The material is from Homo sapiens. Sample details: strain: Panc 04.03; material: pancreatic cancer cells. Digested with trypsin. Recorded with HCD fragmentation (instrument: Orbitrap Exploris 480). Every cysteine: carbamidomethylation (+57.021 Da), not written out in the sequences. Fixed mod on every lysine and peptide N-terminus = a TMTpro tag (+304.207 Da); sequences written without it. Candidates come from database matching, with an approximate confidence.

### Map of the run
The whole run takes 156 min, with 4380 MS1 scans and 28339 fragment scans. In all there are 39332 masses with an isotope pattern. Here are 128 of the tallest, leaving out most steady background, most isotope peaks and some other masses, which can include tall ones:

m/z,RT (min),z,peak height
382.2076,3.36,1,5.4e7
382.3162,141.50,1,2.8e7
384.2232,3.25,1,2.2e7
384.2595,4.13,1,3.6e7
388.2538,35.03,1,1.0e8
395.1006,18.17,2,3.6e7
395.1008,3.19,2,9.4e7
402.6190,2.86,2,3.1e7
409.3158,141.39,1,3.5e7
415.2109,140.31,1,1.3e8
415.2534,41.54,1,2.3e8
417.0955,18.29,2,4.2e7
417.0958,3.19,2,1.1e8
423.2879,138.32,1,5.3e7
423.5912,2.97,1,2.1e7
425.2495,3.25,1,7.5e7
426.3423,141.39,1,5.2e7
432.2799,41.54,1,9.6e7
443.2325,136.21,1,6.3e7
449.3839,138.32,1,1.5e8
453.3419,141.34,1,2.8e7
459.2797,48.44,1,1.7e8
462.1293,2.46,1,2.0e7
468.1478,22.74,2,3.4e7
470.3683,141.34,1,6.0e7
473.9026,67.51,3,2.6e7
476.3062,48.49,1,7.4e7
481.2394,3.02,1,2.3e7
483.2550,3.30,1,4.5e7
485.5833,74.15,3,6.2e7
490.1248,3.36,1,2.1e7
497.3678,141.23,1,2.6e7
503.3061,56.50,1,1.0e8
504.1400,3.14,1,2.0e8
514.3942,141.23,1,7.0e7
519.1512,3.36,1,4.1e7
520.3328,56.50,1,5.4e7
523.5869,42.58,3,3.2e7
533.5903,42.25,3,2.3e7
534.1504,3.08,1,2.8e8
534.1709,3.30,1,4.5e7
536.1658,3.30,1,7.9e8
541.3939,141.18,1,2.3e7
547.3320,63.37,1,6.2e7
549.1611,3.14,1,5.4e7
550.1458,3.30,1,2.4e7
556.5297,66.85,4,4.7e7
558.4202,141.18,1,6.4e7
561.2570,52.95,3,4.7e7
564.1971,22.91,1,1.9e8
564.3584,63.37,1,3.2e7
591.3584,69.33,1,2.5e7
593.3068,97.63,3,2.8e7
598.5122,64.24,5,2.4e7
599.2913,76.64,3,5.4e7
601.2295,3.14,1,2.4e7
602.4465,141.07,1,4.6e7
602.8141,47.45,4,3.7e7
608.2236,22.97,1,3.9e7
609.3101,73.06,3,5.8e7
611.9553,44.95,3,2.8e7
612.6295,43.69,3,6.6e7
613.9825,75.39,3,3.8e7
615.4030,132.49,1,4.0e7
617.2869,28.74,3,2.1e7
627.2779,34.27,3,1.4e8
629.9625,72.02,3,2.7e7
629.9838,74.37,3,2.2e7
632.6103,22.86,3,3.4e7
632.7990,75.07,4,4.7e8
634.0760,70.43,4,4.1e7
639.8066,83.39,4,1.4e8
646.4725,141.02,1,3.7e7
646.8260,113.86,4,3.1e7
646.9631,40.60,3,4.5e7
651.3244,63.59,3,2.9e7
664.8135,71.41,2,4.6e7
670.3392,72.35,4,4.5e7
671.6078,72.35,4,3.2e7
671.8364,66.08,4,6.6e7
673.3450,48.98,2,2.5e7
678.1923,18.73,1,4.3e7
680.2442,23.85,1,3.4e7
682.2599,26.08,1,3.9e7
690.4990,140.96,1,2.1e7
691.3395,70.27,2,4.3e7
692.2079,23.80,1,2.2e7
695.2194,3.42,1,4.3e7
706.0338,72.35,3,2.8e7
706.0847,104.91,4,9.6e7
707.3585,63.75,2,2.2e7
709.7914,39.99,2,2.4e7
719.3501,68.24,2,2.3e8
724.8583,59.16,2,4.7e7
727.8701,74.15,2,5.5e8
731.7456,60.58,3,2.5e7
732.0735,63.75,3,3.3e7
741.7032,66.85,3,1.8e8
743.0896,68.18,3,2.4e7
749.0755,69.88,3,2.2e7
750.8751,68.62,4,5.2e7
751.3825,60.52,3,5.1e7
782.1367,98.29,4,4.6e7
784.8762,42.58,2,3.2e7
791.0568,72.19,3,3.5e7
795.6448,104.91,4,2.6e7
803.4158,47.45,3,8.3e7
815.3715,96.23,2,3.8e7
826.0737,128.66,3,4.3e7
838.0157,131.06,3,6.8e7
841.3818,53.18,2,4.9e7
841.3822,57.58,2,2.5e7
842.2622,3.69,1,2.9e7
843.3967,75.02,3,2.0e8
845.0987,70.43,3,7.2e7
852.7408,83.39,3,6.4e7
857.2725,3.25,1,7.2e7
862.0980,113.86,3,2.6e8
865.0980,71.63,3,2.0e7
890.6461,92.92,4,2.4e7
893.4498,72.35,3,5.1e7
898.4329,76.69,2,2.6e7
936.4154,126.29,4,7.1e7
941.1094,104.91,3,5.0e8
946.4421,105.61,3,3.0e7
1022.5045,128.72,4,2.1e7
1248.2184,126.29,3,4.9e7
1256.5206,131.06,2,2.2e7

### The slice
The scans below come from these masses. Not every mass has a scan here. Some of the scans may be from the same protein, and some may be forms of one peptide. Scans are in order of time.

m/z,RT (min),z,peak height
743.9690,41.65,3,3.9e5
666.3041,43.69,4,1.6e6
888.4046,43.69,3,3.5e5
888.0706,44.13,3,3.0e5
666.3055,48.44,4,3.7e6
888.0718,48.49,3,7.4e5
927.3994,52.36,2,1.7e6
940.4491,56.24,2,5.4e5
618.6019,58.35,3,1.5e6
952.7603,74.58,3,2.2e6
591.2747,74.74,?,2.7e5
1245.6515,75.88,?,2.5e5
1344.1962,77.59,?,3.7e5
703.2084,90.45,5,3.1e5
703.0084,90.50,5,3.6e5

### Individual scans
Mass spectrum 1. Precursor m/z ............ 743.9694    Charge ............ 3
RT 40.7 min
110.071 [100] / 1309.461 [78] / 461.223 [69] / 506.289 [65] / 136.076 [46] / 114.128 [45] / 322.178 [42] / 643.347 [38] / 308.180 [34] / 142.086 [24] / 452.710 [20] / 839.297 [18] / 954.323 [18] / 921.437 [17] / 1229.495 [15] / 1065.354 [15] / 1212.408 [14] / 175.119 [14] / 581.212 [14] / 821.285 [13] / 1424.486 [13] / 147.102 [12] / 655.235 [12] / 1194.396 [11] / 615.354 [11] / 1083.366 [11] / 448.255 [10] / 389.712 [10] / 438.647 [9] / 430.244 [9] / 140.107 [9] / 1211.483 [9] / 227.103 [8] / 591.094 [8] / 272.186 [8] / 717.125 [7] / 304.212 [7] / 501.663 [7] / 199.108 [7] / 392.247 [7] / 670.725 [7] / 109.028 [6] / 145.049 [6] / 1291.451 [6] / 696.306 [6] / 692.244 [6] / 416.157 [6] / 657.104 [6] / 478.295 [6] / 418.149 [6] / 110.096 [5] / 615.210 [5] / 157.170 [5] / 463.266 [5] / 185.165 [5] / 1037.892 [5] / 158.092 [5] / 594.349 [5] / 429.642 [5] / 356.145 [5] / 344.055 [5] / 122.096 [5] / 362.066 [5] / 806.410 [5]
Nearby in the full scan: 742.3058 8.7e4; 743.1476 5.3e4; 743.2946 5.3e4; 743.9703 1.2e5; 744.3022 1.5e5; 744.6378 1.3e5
Candidate: SNHYDPEEDEEYY[+79.9663]R [fairly confident, 85%]; else SNHYDPEEDEEY[+79.9663]YR [doubtful, 10%]
The peaks do not settle the modification site.
Protein: Tight junction protein 1 (TJP1, Q07157)
Peak identities for the leading candidate: 110.071 -> imm(H), 1309.461 -> y9, 461.223 -> b5++, 506.289 -> b2, 136.076 -> imm(Y), 322.178 -> b3++, 643.347 -> b3, 452.710 -> b5-NH3++, 839.297 -> y5, 954.323 -> y6, 921.437 -> b5, 1065.354 -> y7-H2O, 1212.408 -> y8, 175.119 -> y1, 581.212 -> y3, 821.285 -> y5-H2O, 1424.486 -> y10, 655.235 -> y9++, 1194.396 -> y8-H2O, 615.354 -> a3, 1083.366 -> y7, 227.103 -> internal PE, 199.108 -> internal PE-CO, 392.247 -> b1, 1291.451 -> y9-H2O, 696.306 -> b9++, 692.244 -> y4-H2O, 416.157 -> internal HYD, 478.295 -> a2, 418.149 -> y2, 158.092 -> y1-NH3, 356.145 -> internal PEE, 806.410 -> b4

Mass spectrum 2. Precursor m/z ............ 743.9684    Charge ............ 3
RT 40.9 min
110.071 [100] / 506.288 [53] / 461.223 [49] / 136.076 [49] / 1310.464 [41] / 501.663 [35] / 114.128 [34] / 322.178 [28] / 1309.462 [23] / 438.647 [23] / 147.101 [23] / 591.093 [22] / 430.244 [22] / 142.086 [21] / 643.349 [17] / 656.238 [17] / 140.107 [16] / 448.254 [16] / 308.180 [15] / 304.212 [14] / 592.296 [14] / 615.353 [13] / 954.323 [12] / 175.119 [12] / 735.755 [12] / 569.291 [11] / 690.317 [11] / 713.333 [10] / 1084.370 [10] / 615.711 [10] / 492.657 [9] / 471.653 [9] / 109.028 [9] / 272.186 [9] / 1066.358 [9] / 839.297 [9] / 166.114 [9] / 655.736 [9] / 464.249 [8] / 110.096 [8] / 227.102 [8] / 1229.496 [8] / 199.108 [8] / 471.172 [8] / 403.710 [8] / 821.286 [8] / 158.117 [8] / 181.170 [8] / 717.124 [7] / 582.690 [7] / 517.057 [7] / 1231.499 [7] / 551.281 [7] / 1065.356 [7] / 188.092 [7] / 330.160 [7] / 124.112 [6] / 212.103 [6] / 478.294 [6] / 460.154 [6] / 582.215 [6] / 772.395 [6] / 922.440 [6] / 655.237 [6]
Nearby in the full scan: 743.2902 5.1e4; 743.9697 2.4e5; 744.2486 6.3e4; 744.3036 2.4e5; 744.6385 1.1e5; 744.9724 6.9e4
Same precursor as scan 1 and at about the same time. A modification may sit on another residue here, which would move the fragments between the two sites. Recurring here: scan 1's b3, b3++, b5++, y1, y5, y6, y9 and y9++.
Candidate: SNHYDPEEDEEY[+79.9663]YR [tentative, 60%]; else SNHYDPEEDEEYY[+79.9663]R [tentative, 40%]
The peaks do not settle the modification site.
Protein: Tight junction protein 1 (TJP1, Q07157)
Peak identities for the leading candidate: 110.071 -> imm(H), 506.288 -> b2, 461.223 -> b5++, 136.076 -> imm(Y), 322.178 -> b3++, 1309.462 -> y9, 643.349 -> b3, 615.353 -> a3, 954.323 -> y6, 175.119 -> y1, 839.297 -> y5, 655.736 -> y9++ isotope, 227.102 -> internal PE, 199.108 -> internal PE-CO, 471.172 -> internal DPEE, 403.710 -> b4++, 821.286 -> y5-H2O, 1065.356 -> y7-H2O, 478.294 -> a2, 655.237 -> y9++

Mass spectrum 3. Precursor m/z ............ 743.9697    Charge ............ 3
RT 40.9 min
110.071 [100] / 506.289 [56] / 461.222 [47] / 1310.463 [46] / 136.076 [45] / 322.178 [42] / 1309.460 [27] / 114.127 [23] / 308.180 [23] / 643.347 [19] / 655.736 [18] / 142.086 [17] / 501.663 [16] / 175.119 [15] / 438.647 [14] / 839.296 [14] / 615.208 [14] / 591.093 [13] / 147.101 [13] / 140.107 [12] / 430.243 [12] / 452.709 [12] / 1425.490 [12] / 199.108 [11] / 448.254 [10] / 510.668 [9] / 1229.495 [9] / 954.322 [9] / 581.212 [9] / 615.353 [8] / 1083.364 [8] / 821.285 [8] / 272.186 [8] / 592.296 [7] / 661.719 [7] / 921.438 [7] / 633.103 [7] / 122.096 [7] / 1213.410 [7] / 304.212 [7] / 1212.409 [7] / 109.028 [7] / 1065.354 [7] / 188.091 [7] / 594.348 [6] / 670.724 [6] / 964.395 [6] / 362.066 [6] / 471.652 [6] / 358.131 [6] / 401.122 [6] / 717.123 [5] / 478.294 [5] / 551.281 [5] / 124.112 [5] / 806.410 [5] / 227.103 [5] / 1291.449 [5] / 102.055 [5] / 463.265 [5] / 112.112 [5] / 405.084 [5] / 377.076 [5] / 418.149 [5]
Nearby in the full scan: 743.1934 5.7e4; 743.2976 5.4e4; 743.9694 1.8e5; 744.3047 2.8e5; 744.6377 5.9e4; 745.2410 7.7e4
The same precursor as scan 1 and at about the same time. Shared peaks include scan 1's y1, y2, y3, y5, y6, y7, y8 and y9.
Candidate: SNHYDPEEDEEYY[+79.9663]R [confident, 98%]
Protein: Tight junction protein 1 (TJP1, Q07157)
Peak identities: 110.071 -> imm(H), 506.289 -> b2, 461.222 -> b5++, 136.076 -> imm(Y), 322.178 -> b3++, 1309.460 -> y9, 643.347 -> b3, 175.119 -> y1, 839.296 -> y5, 452.709 -> b5-NH3++, 199.108 -> internal PE-CO, 954.322 -> y6, 581.212 -> y3, 615.353 -> a3, 1083.364 -> y7, 821.285 -> y5-H2O, 921.438 -> b5, 1213.410 -> y8 isotope, 1212.409 -> y8, 1065.354 -> y7-H2O, 401.122 -> y2-NH3, 478.294 -> a2, 806.410 -> b4, 227.103 -> internal PE, 1291.449 -> y9-H2O, 102.055 -> imm(E), 418.149 -> y2

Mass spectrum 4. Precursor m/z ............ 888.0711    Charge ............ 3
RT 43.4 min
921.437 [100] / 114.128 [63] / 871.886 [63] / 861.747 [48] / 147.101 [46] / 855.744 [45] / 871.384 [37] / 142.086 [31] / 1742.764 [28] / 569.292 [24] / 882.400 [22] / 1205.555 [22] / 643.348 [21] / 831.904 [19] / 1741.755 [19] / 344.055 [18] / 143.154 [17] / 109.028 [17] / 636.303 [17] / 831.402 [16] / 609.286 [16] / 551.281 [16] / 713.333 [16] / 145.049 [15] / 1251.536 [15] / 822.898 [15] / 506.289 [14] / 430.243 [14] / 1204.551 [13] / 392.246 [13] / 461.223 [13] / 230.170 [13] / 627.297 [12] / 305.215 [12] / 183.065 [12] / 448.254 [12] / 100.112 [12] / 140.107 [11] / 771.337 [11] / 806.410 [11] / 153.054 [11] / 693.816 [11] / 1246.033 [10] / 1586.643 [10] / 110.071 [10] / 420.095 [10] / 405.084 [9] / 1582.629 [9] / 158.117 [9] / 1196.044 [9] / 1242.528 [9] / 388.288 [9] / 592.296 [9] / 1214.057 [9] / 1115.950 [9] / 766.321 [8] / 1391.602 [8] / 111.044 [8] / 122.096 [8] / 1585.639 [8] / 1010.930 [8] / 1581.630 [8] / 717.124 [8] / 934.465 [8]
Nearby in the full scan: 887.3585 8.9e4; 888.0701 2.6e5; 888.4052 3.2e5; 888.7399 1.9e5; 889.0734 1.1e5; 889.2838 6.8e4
Compared with scan 3, the neutral mass is about 432.30 Da heavier. Recurring here: that scan's b2, b3, b4, b5 and b5++. Shifted by that mass: scan 3's y9 to 1741.755 (y10 here).
Candidate: SNHYDPEEDEEYY[+79.9663]RK [tentative, 55%]; else SNHYDPEEDEEY[+79.9663]YRK [tentative, 45%]
The peaks do not settle the modification site.
Protein: Tight junction protein 1 (TJP1, Q07157)
Peak identities for the leading candidate: 921.437 -> b5, 871.886 -> y10++ isotope, 871.384 -> y10++, 1742.764 -> y10 isotope, 882.400 -> p-NH3+++, 643.348 -> b3, 1741.755 -> y10, 636.303 -> y6++, 506.289 -> b2, 392.246 -> b1, 461.223 -> b5++, 627.297 -> y6-H2O++, 305.215 -> cleaved tag, 806.410 -> b4, 693.816 -> y7++, 110.071 -> imm(H), 1391.602 -> b9

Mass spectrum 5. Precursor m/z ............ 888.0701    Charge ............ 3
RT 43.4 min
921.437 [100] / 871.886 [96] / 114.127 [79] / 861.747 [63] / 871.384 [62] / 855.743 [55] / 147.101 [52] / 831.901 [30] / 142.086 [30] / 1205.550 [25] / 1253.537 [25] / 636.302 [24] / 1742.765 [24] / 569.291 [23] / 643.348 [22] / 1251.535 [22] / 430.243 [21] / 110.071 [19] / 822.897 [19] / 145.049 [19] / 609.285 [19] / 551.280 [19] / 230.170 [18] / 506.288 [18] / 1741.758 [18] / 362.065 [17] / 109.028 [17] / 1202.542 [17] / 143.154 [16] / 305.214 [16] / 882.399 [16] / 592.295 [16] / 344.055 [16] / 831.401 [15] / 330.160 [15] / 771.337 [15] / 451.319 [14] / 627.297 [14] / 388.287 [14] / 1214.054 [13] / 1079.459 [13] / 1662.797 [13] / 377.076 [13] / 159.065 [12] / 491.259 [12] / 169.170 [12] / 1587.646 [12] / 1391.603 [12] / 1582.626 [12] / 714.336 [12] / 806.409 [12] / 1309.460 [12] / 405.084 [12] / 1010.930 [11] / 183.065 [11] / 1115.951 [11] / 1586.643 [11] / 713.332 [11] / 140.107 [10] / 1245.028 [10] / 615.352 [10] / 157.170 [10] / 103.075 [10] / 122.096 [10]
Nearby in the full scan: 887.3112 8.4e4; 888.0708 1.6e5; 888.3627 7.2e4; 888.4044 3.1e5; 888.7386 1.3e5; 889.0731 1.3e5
Compared with scan 3, the neutral mass is about 432.30 Da heavier. Shared peaks include scan 3's b2, b3, b4 and b5. Shifted by that mass: that scan's y9 to 1741.758 (y10 here).
Candidate: SNHYDPEEDEEYY[+79.9663]RK [tentative, 50%]; else SNHYDPEEDEEY[+79.9663]YRK [tentative, 40%]
The peaks do not settle the modification site.
Protein: Tight junction protein 1 (TJP1, Q07157)
Peak identities for the leading candidate: 921.437 -> b5, 871.886 -> y10++ isotope, 871.384 -> y10++, 636.302 -> y6++, 1742.765 -> y10 isotope, 643.348 -> b3, 110.071 -> imm(H), 506.288 -> b2, 1741.758 -> y10, 305.214 -> cleaved tag, 882.399 -> p-NH3+++, 451.319 -> y1, 627.297 -> y6-H2O++, 1391.603 -> b9, 806.409 -> b4, 615.352 -> a3

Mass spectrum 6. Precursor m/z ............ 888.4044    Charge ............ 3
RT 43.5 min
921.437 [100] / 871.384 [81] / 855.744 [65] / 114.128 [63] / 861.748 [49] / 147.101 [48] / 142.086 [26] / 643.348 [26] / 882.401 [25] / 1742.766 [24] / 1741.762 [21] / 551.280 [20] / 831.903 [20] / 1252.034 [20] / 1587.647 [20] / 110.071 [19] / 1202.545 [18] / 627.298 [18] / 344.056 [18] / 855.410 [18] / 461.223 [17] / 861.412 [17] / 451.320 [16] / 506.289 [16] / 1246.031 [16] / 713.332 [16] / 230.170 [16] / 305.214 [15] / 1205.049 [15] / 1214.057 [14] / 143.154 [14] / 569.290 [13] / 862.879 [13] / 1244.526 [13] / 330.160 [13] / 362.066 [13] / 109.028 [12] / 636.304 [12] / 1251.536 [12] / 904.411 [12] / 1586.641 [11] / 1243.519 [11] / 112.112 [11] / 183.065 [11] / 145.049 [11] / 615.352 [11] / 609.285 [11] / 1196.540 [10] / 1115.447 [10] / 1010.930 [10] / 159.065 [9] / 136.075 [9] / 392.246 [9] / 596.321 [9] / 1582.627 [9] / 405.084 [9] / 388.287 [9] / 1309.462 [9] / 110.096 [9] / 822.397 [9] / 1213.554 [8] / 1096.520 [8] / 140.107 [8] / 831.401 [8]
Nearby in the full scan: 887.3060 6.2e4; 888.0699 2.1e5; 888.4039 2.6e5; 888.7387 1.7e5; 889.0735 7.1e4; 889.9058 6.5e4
Candidate: SNHYDPEEDEEYY[+79.9663]RK via the M+1 peak [tentative, 45%]; else SNHYDPEEDEEY[+79.9663]YRK via the M+1 peak [doubtful, 30%]; else none of these [doubtful, 25%]
The peaks do not settle the modification site.
Protein: Tight junction protein 1 (TJP1, Q07157), if the peptide is right
Peak identities for the leading candidate: 921.437 -> b5, 871.384 -> y10++, 855.744 -> p-H3PO4+++ isotope, 643.348 -> b3, 882.401 -> p-NH3+++, 1742.766 -> y10 isotope, 1741.762 -> y10, 110.071 -> imm(H), 627.298 -> y6-H2O++, 855.410 -> p-H3PO4+++, 461.223 -> b5++, 451.320 -> y1, 506.289 -> b2, 305.214 -> cleaved tag, 862.879 -> y10-NH3++, 636.304 -> y6++, 904.411 -> b5-NH3, 615.352 -> a3, 136.075 -> imm(Y), 392.246 -> b1

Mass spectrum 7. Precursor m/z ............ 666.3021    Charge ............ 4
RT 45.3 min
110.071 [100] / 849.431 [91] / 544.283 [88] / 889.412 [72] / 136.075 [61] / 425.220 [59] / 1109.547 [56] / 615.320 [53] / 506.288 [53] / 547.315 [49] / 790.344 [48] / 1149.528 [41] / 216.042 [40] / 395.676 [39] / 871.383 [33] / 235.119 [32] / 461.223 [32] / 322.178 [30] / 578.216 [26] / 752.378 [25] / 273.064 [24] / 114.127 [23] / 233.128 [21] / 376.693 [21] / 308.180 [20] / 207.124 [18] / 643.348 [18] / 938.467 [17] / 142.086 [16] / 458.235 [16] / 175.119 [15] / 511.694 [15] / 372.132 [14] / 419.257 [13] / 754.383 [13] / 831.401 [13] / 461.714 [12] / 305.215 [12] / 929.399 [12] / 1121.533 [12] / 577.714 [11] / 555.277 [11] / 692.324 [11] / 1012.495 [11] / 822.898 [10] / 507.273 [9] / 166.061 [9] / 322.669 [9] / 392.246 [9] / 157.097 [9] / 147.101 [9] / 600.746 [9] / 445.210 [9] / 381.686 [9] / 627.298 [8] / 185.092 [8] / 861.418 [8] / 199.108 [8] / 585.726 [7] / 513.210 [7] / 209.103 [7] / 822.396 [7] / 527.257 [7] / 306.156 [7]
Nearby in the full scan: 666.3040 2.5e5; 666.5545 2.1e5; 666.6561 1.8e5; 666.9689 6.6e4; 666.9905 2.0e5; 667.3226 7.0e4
Candidate: SNHYDPEEDEEY[+79.9663]YRK [tentative, 50%]; else SNHYDPEEDEEYY[+79.9663]RK [tentative, 40%]; else none of these [doubtful, 10%]
The peaks do not settle the modification site.
Protein: Tight junction protein 1 (TJP1, Q07157)
Peak identities for the leading candidate: 110.071 -> imm(H), 136.075 -> imm(Y), 506.288 -> b2, 216.042 -> imm(Y(ph)), 871.383 -> y10++, 461.223 -> b5++, 322.178 -> b3++, 643.348 -> b3, 305.215 -> cleaved tag, 392.246 -> b1, 627.298 -> y6-H2O++, 513.210 -> internal HYDP

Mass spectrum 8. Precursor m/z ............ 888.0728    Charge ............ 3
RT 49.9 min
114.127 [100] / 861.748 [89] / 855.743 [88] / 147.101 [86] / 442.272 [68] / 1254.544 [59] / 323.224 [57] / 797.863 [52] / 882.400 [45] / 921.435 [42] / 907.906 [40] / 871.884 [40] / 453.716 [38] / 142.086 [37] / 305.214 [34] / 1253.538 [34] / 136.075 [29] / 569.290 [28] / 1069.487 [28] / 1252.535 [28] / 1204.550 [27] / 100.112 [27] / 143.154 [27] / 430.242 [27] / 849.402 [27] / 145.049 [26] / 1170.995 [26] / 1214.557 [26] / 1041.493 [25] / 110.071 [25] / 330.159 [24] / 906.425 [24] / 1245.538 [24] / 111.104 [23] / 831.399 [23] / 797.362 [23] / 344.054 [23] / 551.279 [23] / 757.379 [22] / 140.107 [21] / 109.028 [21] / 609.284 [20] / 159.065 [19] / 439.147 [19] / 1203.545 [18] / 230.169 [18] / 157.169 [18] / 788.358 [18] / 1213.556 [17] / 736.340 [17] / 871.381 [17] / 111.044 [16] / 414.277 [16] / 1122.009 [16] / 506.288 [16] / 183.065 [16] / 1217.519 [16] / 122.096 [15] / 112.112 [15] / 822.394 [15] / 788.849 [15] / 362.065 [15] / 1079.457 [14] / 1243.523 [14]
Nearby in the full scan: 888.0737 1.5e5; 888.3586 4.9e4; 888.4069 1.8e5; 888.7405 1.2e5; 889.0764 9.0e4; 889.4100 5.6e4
Candidate: SNHYDPEEDEEY[+79.9663]YRK [doubtful, 30%]; else SNHYDPEEDEEYY[+79.9663]RK [doubtful, 25%]; else none of these [tentative, 45%]
The peaks do not settle the modification site.
Protein: Tight junction protein 1 (TJP1, Q07157), if the peptide is right
Peak identities for the leading candidate: 882.400 -> p-NH3+++, 921.435 -> b5, 305.214 -> cleaved tag, 136.075 -> imm(Y), 110.071 -> imm(H), 871.381 -> y10++, 506.288 -> b2

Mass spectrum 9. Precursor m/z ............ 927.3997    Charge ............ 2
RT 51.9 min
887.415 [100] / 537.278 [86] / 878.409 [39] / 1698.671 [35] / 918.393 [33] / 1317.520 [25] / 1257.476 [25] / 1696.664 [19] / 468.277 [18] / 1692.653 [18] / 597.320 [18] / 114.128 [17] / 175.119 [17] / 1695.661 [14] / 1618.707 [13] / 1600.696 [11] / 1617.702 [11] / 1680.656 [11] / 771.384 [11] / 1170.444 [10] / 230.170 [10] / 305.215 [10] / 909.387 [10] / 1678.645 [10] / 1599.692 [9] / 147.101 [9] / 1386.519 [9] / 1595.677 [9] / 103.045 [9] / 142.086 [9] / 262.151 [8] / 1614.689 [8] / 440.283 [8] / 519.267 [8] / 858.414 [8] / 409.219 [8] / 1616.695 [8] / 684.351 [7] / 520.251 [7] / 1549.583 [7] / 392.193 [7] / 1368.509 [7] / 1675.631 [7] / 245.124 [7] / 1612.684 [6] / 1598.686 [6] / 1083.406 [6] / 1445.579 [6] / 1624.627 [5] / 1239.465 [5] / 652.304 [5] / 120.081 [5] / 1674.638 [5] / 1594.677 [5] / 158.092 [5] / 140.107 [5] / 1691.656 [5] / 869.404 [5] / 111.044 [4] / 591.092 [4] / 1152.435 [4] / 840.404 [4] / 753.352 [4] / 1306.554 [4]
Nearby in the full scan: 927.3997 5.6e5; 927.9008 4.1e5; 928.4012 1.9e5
Candidate: YESSSY[+79.9663]TDQFSR [confident, 99%]
Protein: Tight junction protein 1 (TJP1, Q07157)
Peak identities: 537.278 -> y4, 878.409 -> p-H3PO4++, 918.393 -> p-H2O++, 1317.520 -> b8, 1257.476 -> y10, 468.277 -> b1, 597.320 -> b2, 175.119 -> y1, 771.384 -> b4, 1170.444 -> y9, 305.215 -> cleaved tag, 1386.519 -> y11, 262.151 -> y2, 440.283 -> a1, 519.267 -> y4-H2O, 858.414 -> b5, 409.219 -> y3, 684.351 -> b3, 520.251 -> y4-NH3, 392.193 -> y3-NH3, 1368.509 -> y11-H2O, 245.124 -> y2-NH3, 1083.406 -> y8, 1445.579 -> b9, 1239.465 -> y10-H2O, 652.304 -> y5, 120.081 -> imm(F), 158.092 -> y1-NH3, 1152.435 -> y9-H2O, 840.404 -> b5-H2O, 753.352 -> y6

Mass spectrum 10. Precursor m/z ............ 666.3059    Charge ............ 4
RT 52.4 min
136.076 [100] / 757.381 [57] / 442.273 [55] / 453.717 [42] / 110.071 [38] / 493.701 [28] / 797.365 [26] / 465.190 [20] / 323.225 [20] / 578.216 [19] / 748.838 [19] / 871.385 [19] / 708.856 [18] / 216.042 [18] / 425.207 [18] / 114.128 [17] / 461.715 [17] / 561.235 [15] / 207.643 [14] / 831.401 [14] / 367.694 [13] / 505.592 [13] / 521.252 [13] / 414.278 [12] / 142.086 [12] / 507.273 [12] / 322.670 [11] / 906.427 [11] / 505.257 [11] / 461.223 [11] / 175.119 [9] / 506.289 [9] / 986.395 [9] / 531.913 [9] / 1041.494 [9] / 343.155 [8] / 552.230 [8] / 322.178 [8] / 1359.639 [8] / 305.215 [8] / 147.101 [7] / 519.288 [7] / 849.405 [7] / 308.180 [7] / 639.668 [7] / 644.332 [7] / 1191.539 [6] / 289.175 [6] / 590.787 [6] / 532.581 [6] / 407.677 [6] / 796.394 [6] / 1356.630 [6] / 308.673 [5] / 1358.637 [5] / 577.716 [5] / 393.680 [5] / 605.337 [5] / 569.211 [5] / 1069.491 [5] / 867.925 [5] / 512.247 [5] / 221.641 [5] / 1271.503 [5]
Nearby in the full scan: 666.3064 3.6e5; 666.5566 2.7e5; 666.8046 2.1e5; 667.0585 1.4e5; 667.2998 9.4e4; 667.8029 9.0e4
Candidate: SNHYDPEEDEEYY[+79.9663]RK [doubtful, 35%]; else SNHYDPEEDEEY[+79.9663]YRK [doubtful, 20%]; else none of these [tentative, 45%]
The peaks do not settle the modification site.
Protein: Tight junction protein 1 (TJP1, Q07157), if the peptide is right
Peak identities for the leading candidate: 136.076 -> imm(Y), 110.071 -> imm(H), 871.385 -> y10++, 216.042 -> imm(Y(ph)), 461.223 -> b5++, 506.289 -> b2, 322.178 -> b3++, 305.215 -> cleaved tag

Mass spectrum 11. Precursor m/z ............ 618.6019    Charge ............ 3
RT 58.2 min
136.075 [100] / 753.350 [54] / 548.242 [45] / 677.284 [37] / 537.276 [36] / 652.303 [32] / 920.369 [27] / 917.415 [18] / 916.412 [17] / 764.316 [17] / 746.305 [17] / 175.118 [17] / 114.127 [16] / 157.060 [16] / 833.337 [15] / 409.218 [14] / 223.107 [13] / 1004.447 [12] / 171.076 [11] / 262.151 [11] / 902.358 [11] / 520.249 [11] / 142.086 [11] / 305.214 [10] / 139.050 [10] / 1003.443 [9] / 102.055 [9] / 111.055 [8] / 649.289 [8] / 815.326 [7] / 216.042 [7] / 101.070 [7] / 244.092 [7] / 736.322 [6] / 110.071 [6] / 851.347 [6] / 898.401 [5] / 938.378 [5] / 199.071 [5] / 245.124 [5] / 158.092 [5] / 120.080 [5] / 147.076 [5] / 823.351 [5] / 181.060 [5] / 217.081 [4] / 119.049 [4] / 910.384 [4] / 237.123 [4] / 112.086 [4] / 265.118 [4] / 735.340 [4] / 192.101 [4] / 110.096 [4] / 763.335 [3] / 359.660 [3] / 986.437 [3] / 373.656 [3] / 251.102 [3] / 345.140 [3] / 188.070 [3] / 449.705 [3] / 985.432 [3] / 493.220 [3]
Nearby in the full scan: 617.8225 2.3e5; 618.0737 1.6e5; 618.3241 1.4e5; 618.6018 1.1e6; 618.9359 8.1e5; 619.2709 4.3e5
The same neutral mass as scan 9, in a different charge state, but 6 min later. A modification may sit on another residue here, which would move the fragments between the two sites. Recurring here: that scan's y1, y2, y3, y4, y5 and y6.
Candidate: Y[+79.9663]ESSSYTDQFSR [confident, 99%]
Protein: Tight junction protein 1 (TJP1, Q07157)
Peak identities: 136.075 -> imm(Y), 753.350 -> y6, 548.242 -> b1, 677.284 -> b2, 537.276 -> y4, 652.303 -> y5, 920.369 -> b5-H2O, 917.415 -> y7 isotope, 916.412 -> y7, 764.316 -> b3, 746.305 -> b3-H2O, 175.118 -> y1, 833.337 -> b4-H2O, 409.218 -> y3, 223.107 -> internal SY-CO, 1004.447 -> y8 isotope, 262.151 -> y2, 520.249 -> a1, 305.214 -> cleaved tag, 1003.443 -> y8, 102.055 -> imm(E), 649.289 -> a2, 216.042 -> imm(Y(ph)), 101.070 -> imm(Q), 244.092 -> internal DQ, 736.322 -> a3, 851.347 -> b4, 898.401 -> y7-H2O, 938.378 -> b5, 199.071 -> internal ES-H2O, 245.124 -> y2-NH3, 158.092 -> y1-NH3, 120.080 -> imm(F), 823.351 -> a4, 217.081 -> internal ES, 910.384 -> a5, 237.123 -> internal YT-CO, 112.086 -> imm(R-NH3), 265.118 -> internal YT, 735.340 -> y6-H2O, 986.437 -> y8-H2O isotope, 251.102 -> internal SY, 345.140 -> internal TDQ, 449.705 -> y7-H2O++, 985.432 -> y8-H2O, 493.220 -> y8-H2O++

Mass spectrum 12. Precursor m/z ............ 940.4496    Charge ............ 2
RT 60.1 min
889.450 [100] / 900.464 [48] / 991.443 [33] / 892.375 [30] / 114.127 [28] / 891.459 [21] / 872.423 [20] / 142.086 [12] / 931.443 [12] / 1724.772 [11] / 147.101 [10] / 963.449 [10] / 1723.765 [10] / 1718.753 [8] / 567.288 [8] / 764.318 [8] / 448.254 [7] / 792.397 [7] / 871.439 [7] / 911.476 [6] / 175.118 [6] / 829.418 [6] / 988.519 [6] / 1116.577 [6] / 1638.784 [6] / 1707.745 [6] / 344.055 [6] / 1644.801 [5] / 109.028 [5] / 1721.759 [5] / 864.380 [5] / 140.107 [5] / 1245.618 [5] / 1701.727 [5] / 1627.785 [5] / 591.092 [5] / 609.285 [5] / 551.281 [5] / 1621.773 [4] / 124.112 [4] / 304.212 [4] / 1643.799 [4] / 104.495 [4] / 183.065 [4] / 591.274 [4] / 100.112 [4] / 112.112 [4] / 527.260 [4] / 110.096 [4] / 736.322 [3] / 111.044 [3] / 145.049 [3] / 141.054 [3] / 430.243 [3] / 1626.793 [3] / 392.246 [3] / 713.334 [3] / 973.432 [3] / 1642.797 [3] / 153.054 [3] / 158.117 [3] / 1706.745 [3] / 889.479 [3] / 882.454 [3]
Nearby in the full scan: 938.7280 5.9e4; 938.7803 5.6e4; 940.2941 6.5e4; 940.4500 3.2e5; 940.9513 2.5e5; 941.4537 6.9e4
Candidate: SY[+79.9663]EQVPPQGFTSR [confident, 99%]
Protein: Tight junction protein 1 (TJP1, Q07157)
Peak identities: 889.450 -> y8, 991.443 -> b5, 892.375 -> b4, 891.459 -> p-H3PO4++, 872.423 -> y8-NH3, 931.443 -> p-H2O++, 963.449 -> a5, 567.288 -> y5, 764.318 -> b3, 792.397 -> y7, 871.439 -> y8-H2O, 175.118 -> y1, 988.519 -> y9, 1116.577 -> y10, 864.380 -> a4, 1245.618 -> y11, 527.260 -> internal PPQGF, 736.322 -> a3, 392.246 -> b1, 973.432 -> b5-H2O

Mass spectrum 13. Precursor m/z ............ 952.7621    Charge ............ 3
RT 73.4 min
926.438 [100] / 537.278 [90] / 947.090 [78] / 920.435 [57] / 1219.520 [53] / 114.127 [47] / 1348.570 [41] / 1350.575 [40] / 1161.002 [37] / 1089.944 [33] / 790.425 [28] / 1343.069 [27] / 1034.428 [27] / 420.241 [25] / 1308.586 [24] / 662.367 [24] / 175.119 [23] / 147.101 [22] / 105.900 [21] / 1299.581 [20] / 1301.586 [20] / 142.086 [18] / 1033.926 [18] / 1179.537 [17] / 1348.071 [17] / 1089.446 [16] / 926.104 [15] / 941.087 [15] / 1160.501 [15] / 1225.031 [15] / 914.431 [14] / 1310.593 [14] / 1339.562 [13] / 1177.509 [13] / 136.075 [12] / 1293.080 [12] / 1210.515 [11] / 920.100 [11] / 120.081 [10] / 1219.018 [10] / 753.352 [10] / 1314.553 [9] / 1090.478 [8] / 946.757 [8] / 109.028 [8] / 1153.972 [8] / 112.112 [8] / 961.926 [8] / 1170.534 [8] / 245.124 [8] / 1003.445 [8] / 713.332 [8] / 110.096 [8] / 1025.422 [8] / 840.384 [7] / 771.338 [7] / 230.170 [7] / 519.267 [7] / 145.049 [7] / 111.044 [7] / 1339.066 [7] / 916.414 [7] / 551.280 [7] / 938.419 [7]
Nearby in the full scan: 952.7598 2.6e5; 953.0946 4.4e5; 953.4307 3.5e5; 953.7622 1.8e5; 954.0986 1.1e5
Against scan 9, this peptide measures about 1002.48 Da heavier. Shared peaks include scan 9's y1, y4 and y6.
Candidate: DLEQPTY[+79.9663]RYESSSYTDQFSR [tentative, 55%]; else DLEQPTYRY[+79.9663]ESSSYTDQFSR [tentative, 40%]
The peaks do not settle the modification site.
Protein: Tight junction protein 1 (TJP1, Q07157)
Peak identities for the leading candidate: 537.278 -> y4, 947.090 -> p-NH3+++, 1161.002 -> b16++ isotope, 1089.944 -> y17-NH3++ isotope, 790.425 -> b4, 1034.428 -> y16++ isotope, 420.241 -> b1, 662.367 -> b3, 175.119 -> y1, 1033.926 -> y16++, 1089.446 -> y17-NH3++, 1160.501 -> b16++, 1177.509 -> y10, 136.075 -> imm(Y), 1210.515 -> y19-NH3++, 920.100 -> p-H3PO4+++, 120.081 -> imm(F), 1219.018 -> y19++, 753.352 -> y6, 1090.478 -> y9, 946.757 -> p-H2O+++, 1153.972 -> y18-NH3++, 961.926 -> b13-H2O++, 245.124 -> y2-NH3, 1003.445 -> y8, 1025.422 -> y16-NH3++, 840.384 -> b10++, 519.267 -> y4-H2O, 916.414 -> y7

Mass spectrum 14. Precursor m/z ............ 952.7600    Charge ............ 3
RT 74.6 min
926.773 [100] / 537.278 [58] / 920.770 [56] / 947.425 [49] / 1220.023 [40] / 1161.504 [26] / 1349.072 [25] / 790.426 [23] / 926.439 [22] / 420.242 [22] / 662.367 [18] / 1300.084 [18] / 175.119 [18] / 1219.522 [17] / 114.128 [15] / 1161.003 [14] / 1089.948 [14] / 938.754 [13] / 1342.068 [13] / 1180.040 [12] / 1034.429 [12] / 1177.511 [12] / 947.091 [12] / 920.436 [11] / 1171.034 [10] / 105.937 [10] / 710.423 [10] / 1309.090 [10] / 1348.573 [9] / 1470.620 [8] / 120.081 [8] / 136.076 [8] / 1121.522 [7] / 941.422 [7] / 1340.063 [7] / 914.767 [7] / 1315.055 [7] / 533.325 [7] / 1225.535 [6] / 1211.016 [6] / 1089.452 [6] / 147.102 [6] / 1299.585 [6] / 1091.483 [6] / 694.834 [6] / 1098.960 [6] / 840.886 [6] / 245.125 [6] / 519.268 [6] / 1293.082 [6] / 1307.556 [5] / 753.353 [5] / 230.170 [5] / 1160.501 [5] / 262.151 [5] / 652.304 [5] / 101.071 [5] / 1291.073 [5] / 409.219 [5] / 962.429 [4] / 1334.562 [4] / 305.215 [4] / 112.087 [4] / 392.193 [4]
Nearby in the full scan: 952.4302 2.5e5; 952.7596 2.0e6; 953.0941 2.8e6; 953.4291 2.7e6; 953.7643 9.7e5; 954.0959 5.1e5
Against scan 9, this peptide measures about 1002.47 Da heavier. The peaks in common include scan 9's y1, y2, y3, y4, y5 and y6.
Candidate: DLEQPTYRY[+79.9663]ESSSYTDQFSR [tentative, 55%]; else DLEQPTY[+79.9663]RYESSSYTDQFSR [tentative, 40%]
The peaks do not settle the modification site.
Protein: Tight junction protein 1 (TJP1, Q07157)
Peak identities for the leading candidate: 537.278 -> y4, 790.426 -> b4, 420.242 -> b1, 662.367 -> b3, 175.119 -> y1, 1089.948 -> y17-NH3++ isotope, 1177.511 -> y10, 947.091 -> p-NH3+++, 120.081 -> imm(F), 136.076 -> imm(Y), 533.325 -> b2, 1089.452 -> y17-NH3++, 245.125 -> y2-NH3, 519.268 -> y4-H2O, 753.353 -> y6, 1160.501 -> b16++, 262.151 -> y2, 652.304 -> y5, 101.071 -> imm(Q), 409.219 -> y3, 305.215 -> cleaved tag, 112.087 -> imm(R-NH3), 392.193 -> y3-NH3

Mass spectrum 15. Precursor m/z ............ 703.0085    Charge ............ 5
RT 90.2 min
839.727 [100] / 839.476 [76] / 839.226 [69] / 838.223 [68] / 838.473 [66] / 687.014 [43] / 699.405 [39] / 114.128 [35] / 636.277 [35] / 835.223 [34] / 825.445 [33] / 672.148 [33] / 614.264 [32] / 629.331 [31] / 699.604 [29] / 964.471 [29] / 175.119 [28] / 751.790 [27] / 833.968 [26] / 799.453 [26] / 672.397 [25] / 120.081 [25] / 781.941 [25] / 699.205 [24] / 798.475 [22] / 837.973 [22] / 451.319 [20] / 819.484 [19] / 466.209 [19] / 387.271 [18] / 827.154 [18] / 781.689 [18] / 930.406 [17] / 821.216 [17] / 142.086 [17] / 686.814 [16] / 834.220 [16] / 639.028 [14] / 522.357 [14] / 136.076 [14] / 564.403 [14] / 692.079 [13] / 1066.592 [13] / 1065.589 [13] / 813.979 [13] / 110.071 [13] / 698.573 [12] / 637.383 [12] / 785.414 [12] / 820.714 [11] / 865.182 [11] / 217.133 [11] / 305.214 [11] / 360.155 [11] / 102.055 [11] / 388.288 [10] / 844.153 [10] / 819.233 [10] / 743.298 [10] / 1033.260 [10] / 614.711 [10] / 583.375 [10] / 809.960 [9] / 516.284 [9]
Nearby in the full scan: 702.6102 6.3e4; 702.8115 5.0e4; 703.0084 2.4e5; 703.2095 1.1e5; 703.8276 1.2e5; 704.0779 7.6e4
Candidate: not identified

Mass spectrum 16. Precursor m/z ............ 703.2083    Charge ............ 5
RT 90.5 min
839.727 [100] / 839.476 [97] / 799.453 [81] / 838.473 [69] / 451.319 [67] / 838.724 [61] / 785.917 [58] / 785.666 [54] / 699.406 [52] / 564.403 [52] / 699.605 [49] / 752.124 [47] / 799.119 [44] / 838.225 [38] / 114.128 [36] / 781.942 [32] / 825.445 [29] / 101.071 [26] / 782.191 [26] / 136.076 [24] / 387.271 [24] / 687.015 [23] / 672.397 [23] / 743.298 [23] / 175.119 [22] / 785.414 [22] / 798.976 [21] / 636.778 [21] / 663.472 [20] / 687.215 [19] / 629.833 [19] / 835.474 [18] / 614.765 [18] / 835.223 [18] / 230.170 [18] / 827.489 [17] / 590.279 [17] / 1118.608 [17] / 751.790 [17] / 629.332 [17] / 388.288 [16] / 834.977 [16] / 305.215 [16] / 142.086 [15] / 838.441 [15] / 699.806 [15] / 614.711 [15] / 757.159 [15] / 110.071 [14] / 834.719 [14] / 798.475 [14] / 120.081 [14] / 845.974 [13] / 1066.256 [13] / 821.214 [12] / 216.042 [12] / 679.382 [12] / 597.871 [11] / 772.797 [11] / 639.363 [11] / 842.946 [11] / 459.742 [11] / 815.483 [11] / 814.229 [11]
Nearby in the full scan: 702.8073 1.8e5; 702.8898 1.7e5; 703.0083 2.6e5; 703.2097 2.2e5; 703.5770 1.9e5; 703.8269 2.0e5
Candidate: TLY[+79.9663]RIPEPQKPQLKPPEDIVR via the M+2 peak [doubtful, 35%]; else none of these [leaning, 65%]
Protein: Tight junction protein 1 (TJP1, Q07157), if the peptide is right
Peak identities: 699.406 -> p-NH3^5, 699.605 -> p-NH3^5 isotope, 752.124 -> y14+++ isotope, 825.445 -> y7, 101.071 -> imm(Q), 136.076 -> imm(Y), 387.271 -> y3, 175.119 -> y1, 798.976 -> y11++ isotope, 629.833 -> b7++ isotope, 751.790 -> y14+++, 629.332 -> b7++, 305.215 -> cleaved tag, 699.806 -> p-NH3^5 2nd isotope, 798.475 -> y11++, 216.042 -> imm(Y(ph)), 459.742 -> b4++

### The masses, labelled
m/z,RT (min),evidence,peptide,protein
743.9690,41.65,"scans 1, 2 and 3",SNHYDPEEDEEYY[+79.9663]R,TJP1
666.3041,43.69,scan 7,SNHYDPEEDEEY[+79.9663]YRK (site uncertain),TJP1
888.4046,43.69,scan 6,SNHYDPEEDEEYY[+79.9663]RK via the M+1 peak (only a guess),"TJP1, if the peptide is right"
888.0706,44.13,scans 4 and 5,SNHYDPEEDEEYY[+79.9663]RK (site uncertain),TJP1
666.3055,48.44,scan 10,SNHYDPEEDEEYY[+79.9663]RK (only a guess),"TJP1, if the peptide is right"
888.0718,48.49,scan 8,SNHYDPEEDEEY[+79.9663]YRK (only a guess),"TJP1, if the peptide is right"
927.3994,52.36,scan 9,YESSSY[+79.9663]TDQFSR,TJP1
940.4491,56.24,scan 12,SY[+79.9663]EQVPPQGFTSR,TJP1
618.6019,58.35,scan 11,Y[+79.9663]ESSSYTDQFSR,TJP1
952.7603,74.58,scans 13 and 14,DLEQPTY[+79.9663]RYESSSYTDQFSR (site uncertain),TJP1
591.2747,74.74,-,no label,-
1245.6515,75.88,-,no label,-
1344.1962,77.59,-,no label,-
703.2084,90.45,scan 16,TLY[+79.9663]RIPEPQKPQLKPPEDIVR via the M+2 peak (only a guess),"TJP1, if the peptide is right"
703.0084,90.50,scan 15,no label,-

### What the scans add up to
- Scans 1, 2, 3, 4, 5, 7, 9, 11, 12, 13 and 14: 5 peptides of Tight junction protein 1 (TJP1, Q07157). These scans cover residues 1053-1072, 1198-1210 and 1343-1357 of its 1748 residues. Scans 6, 8, 10 and 16 may belong here too.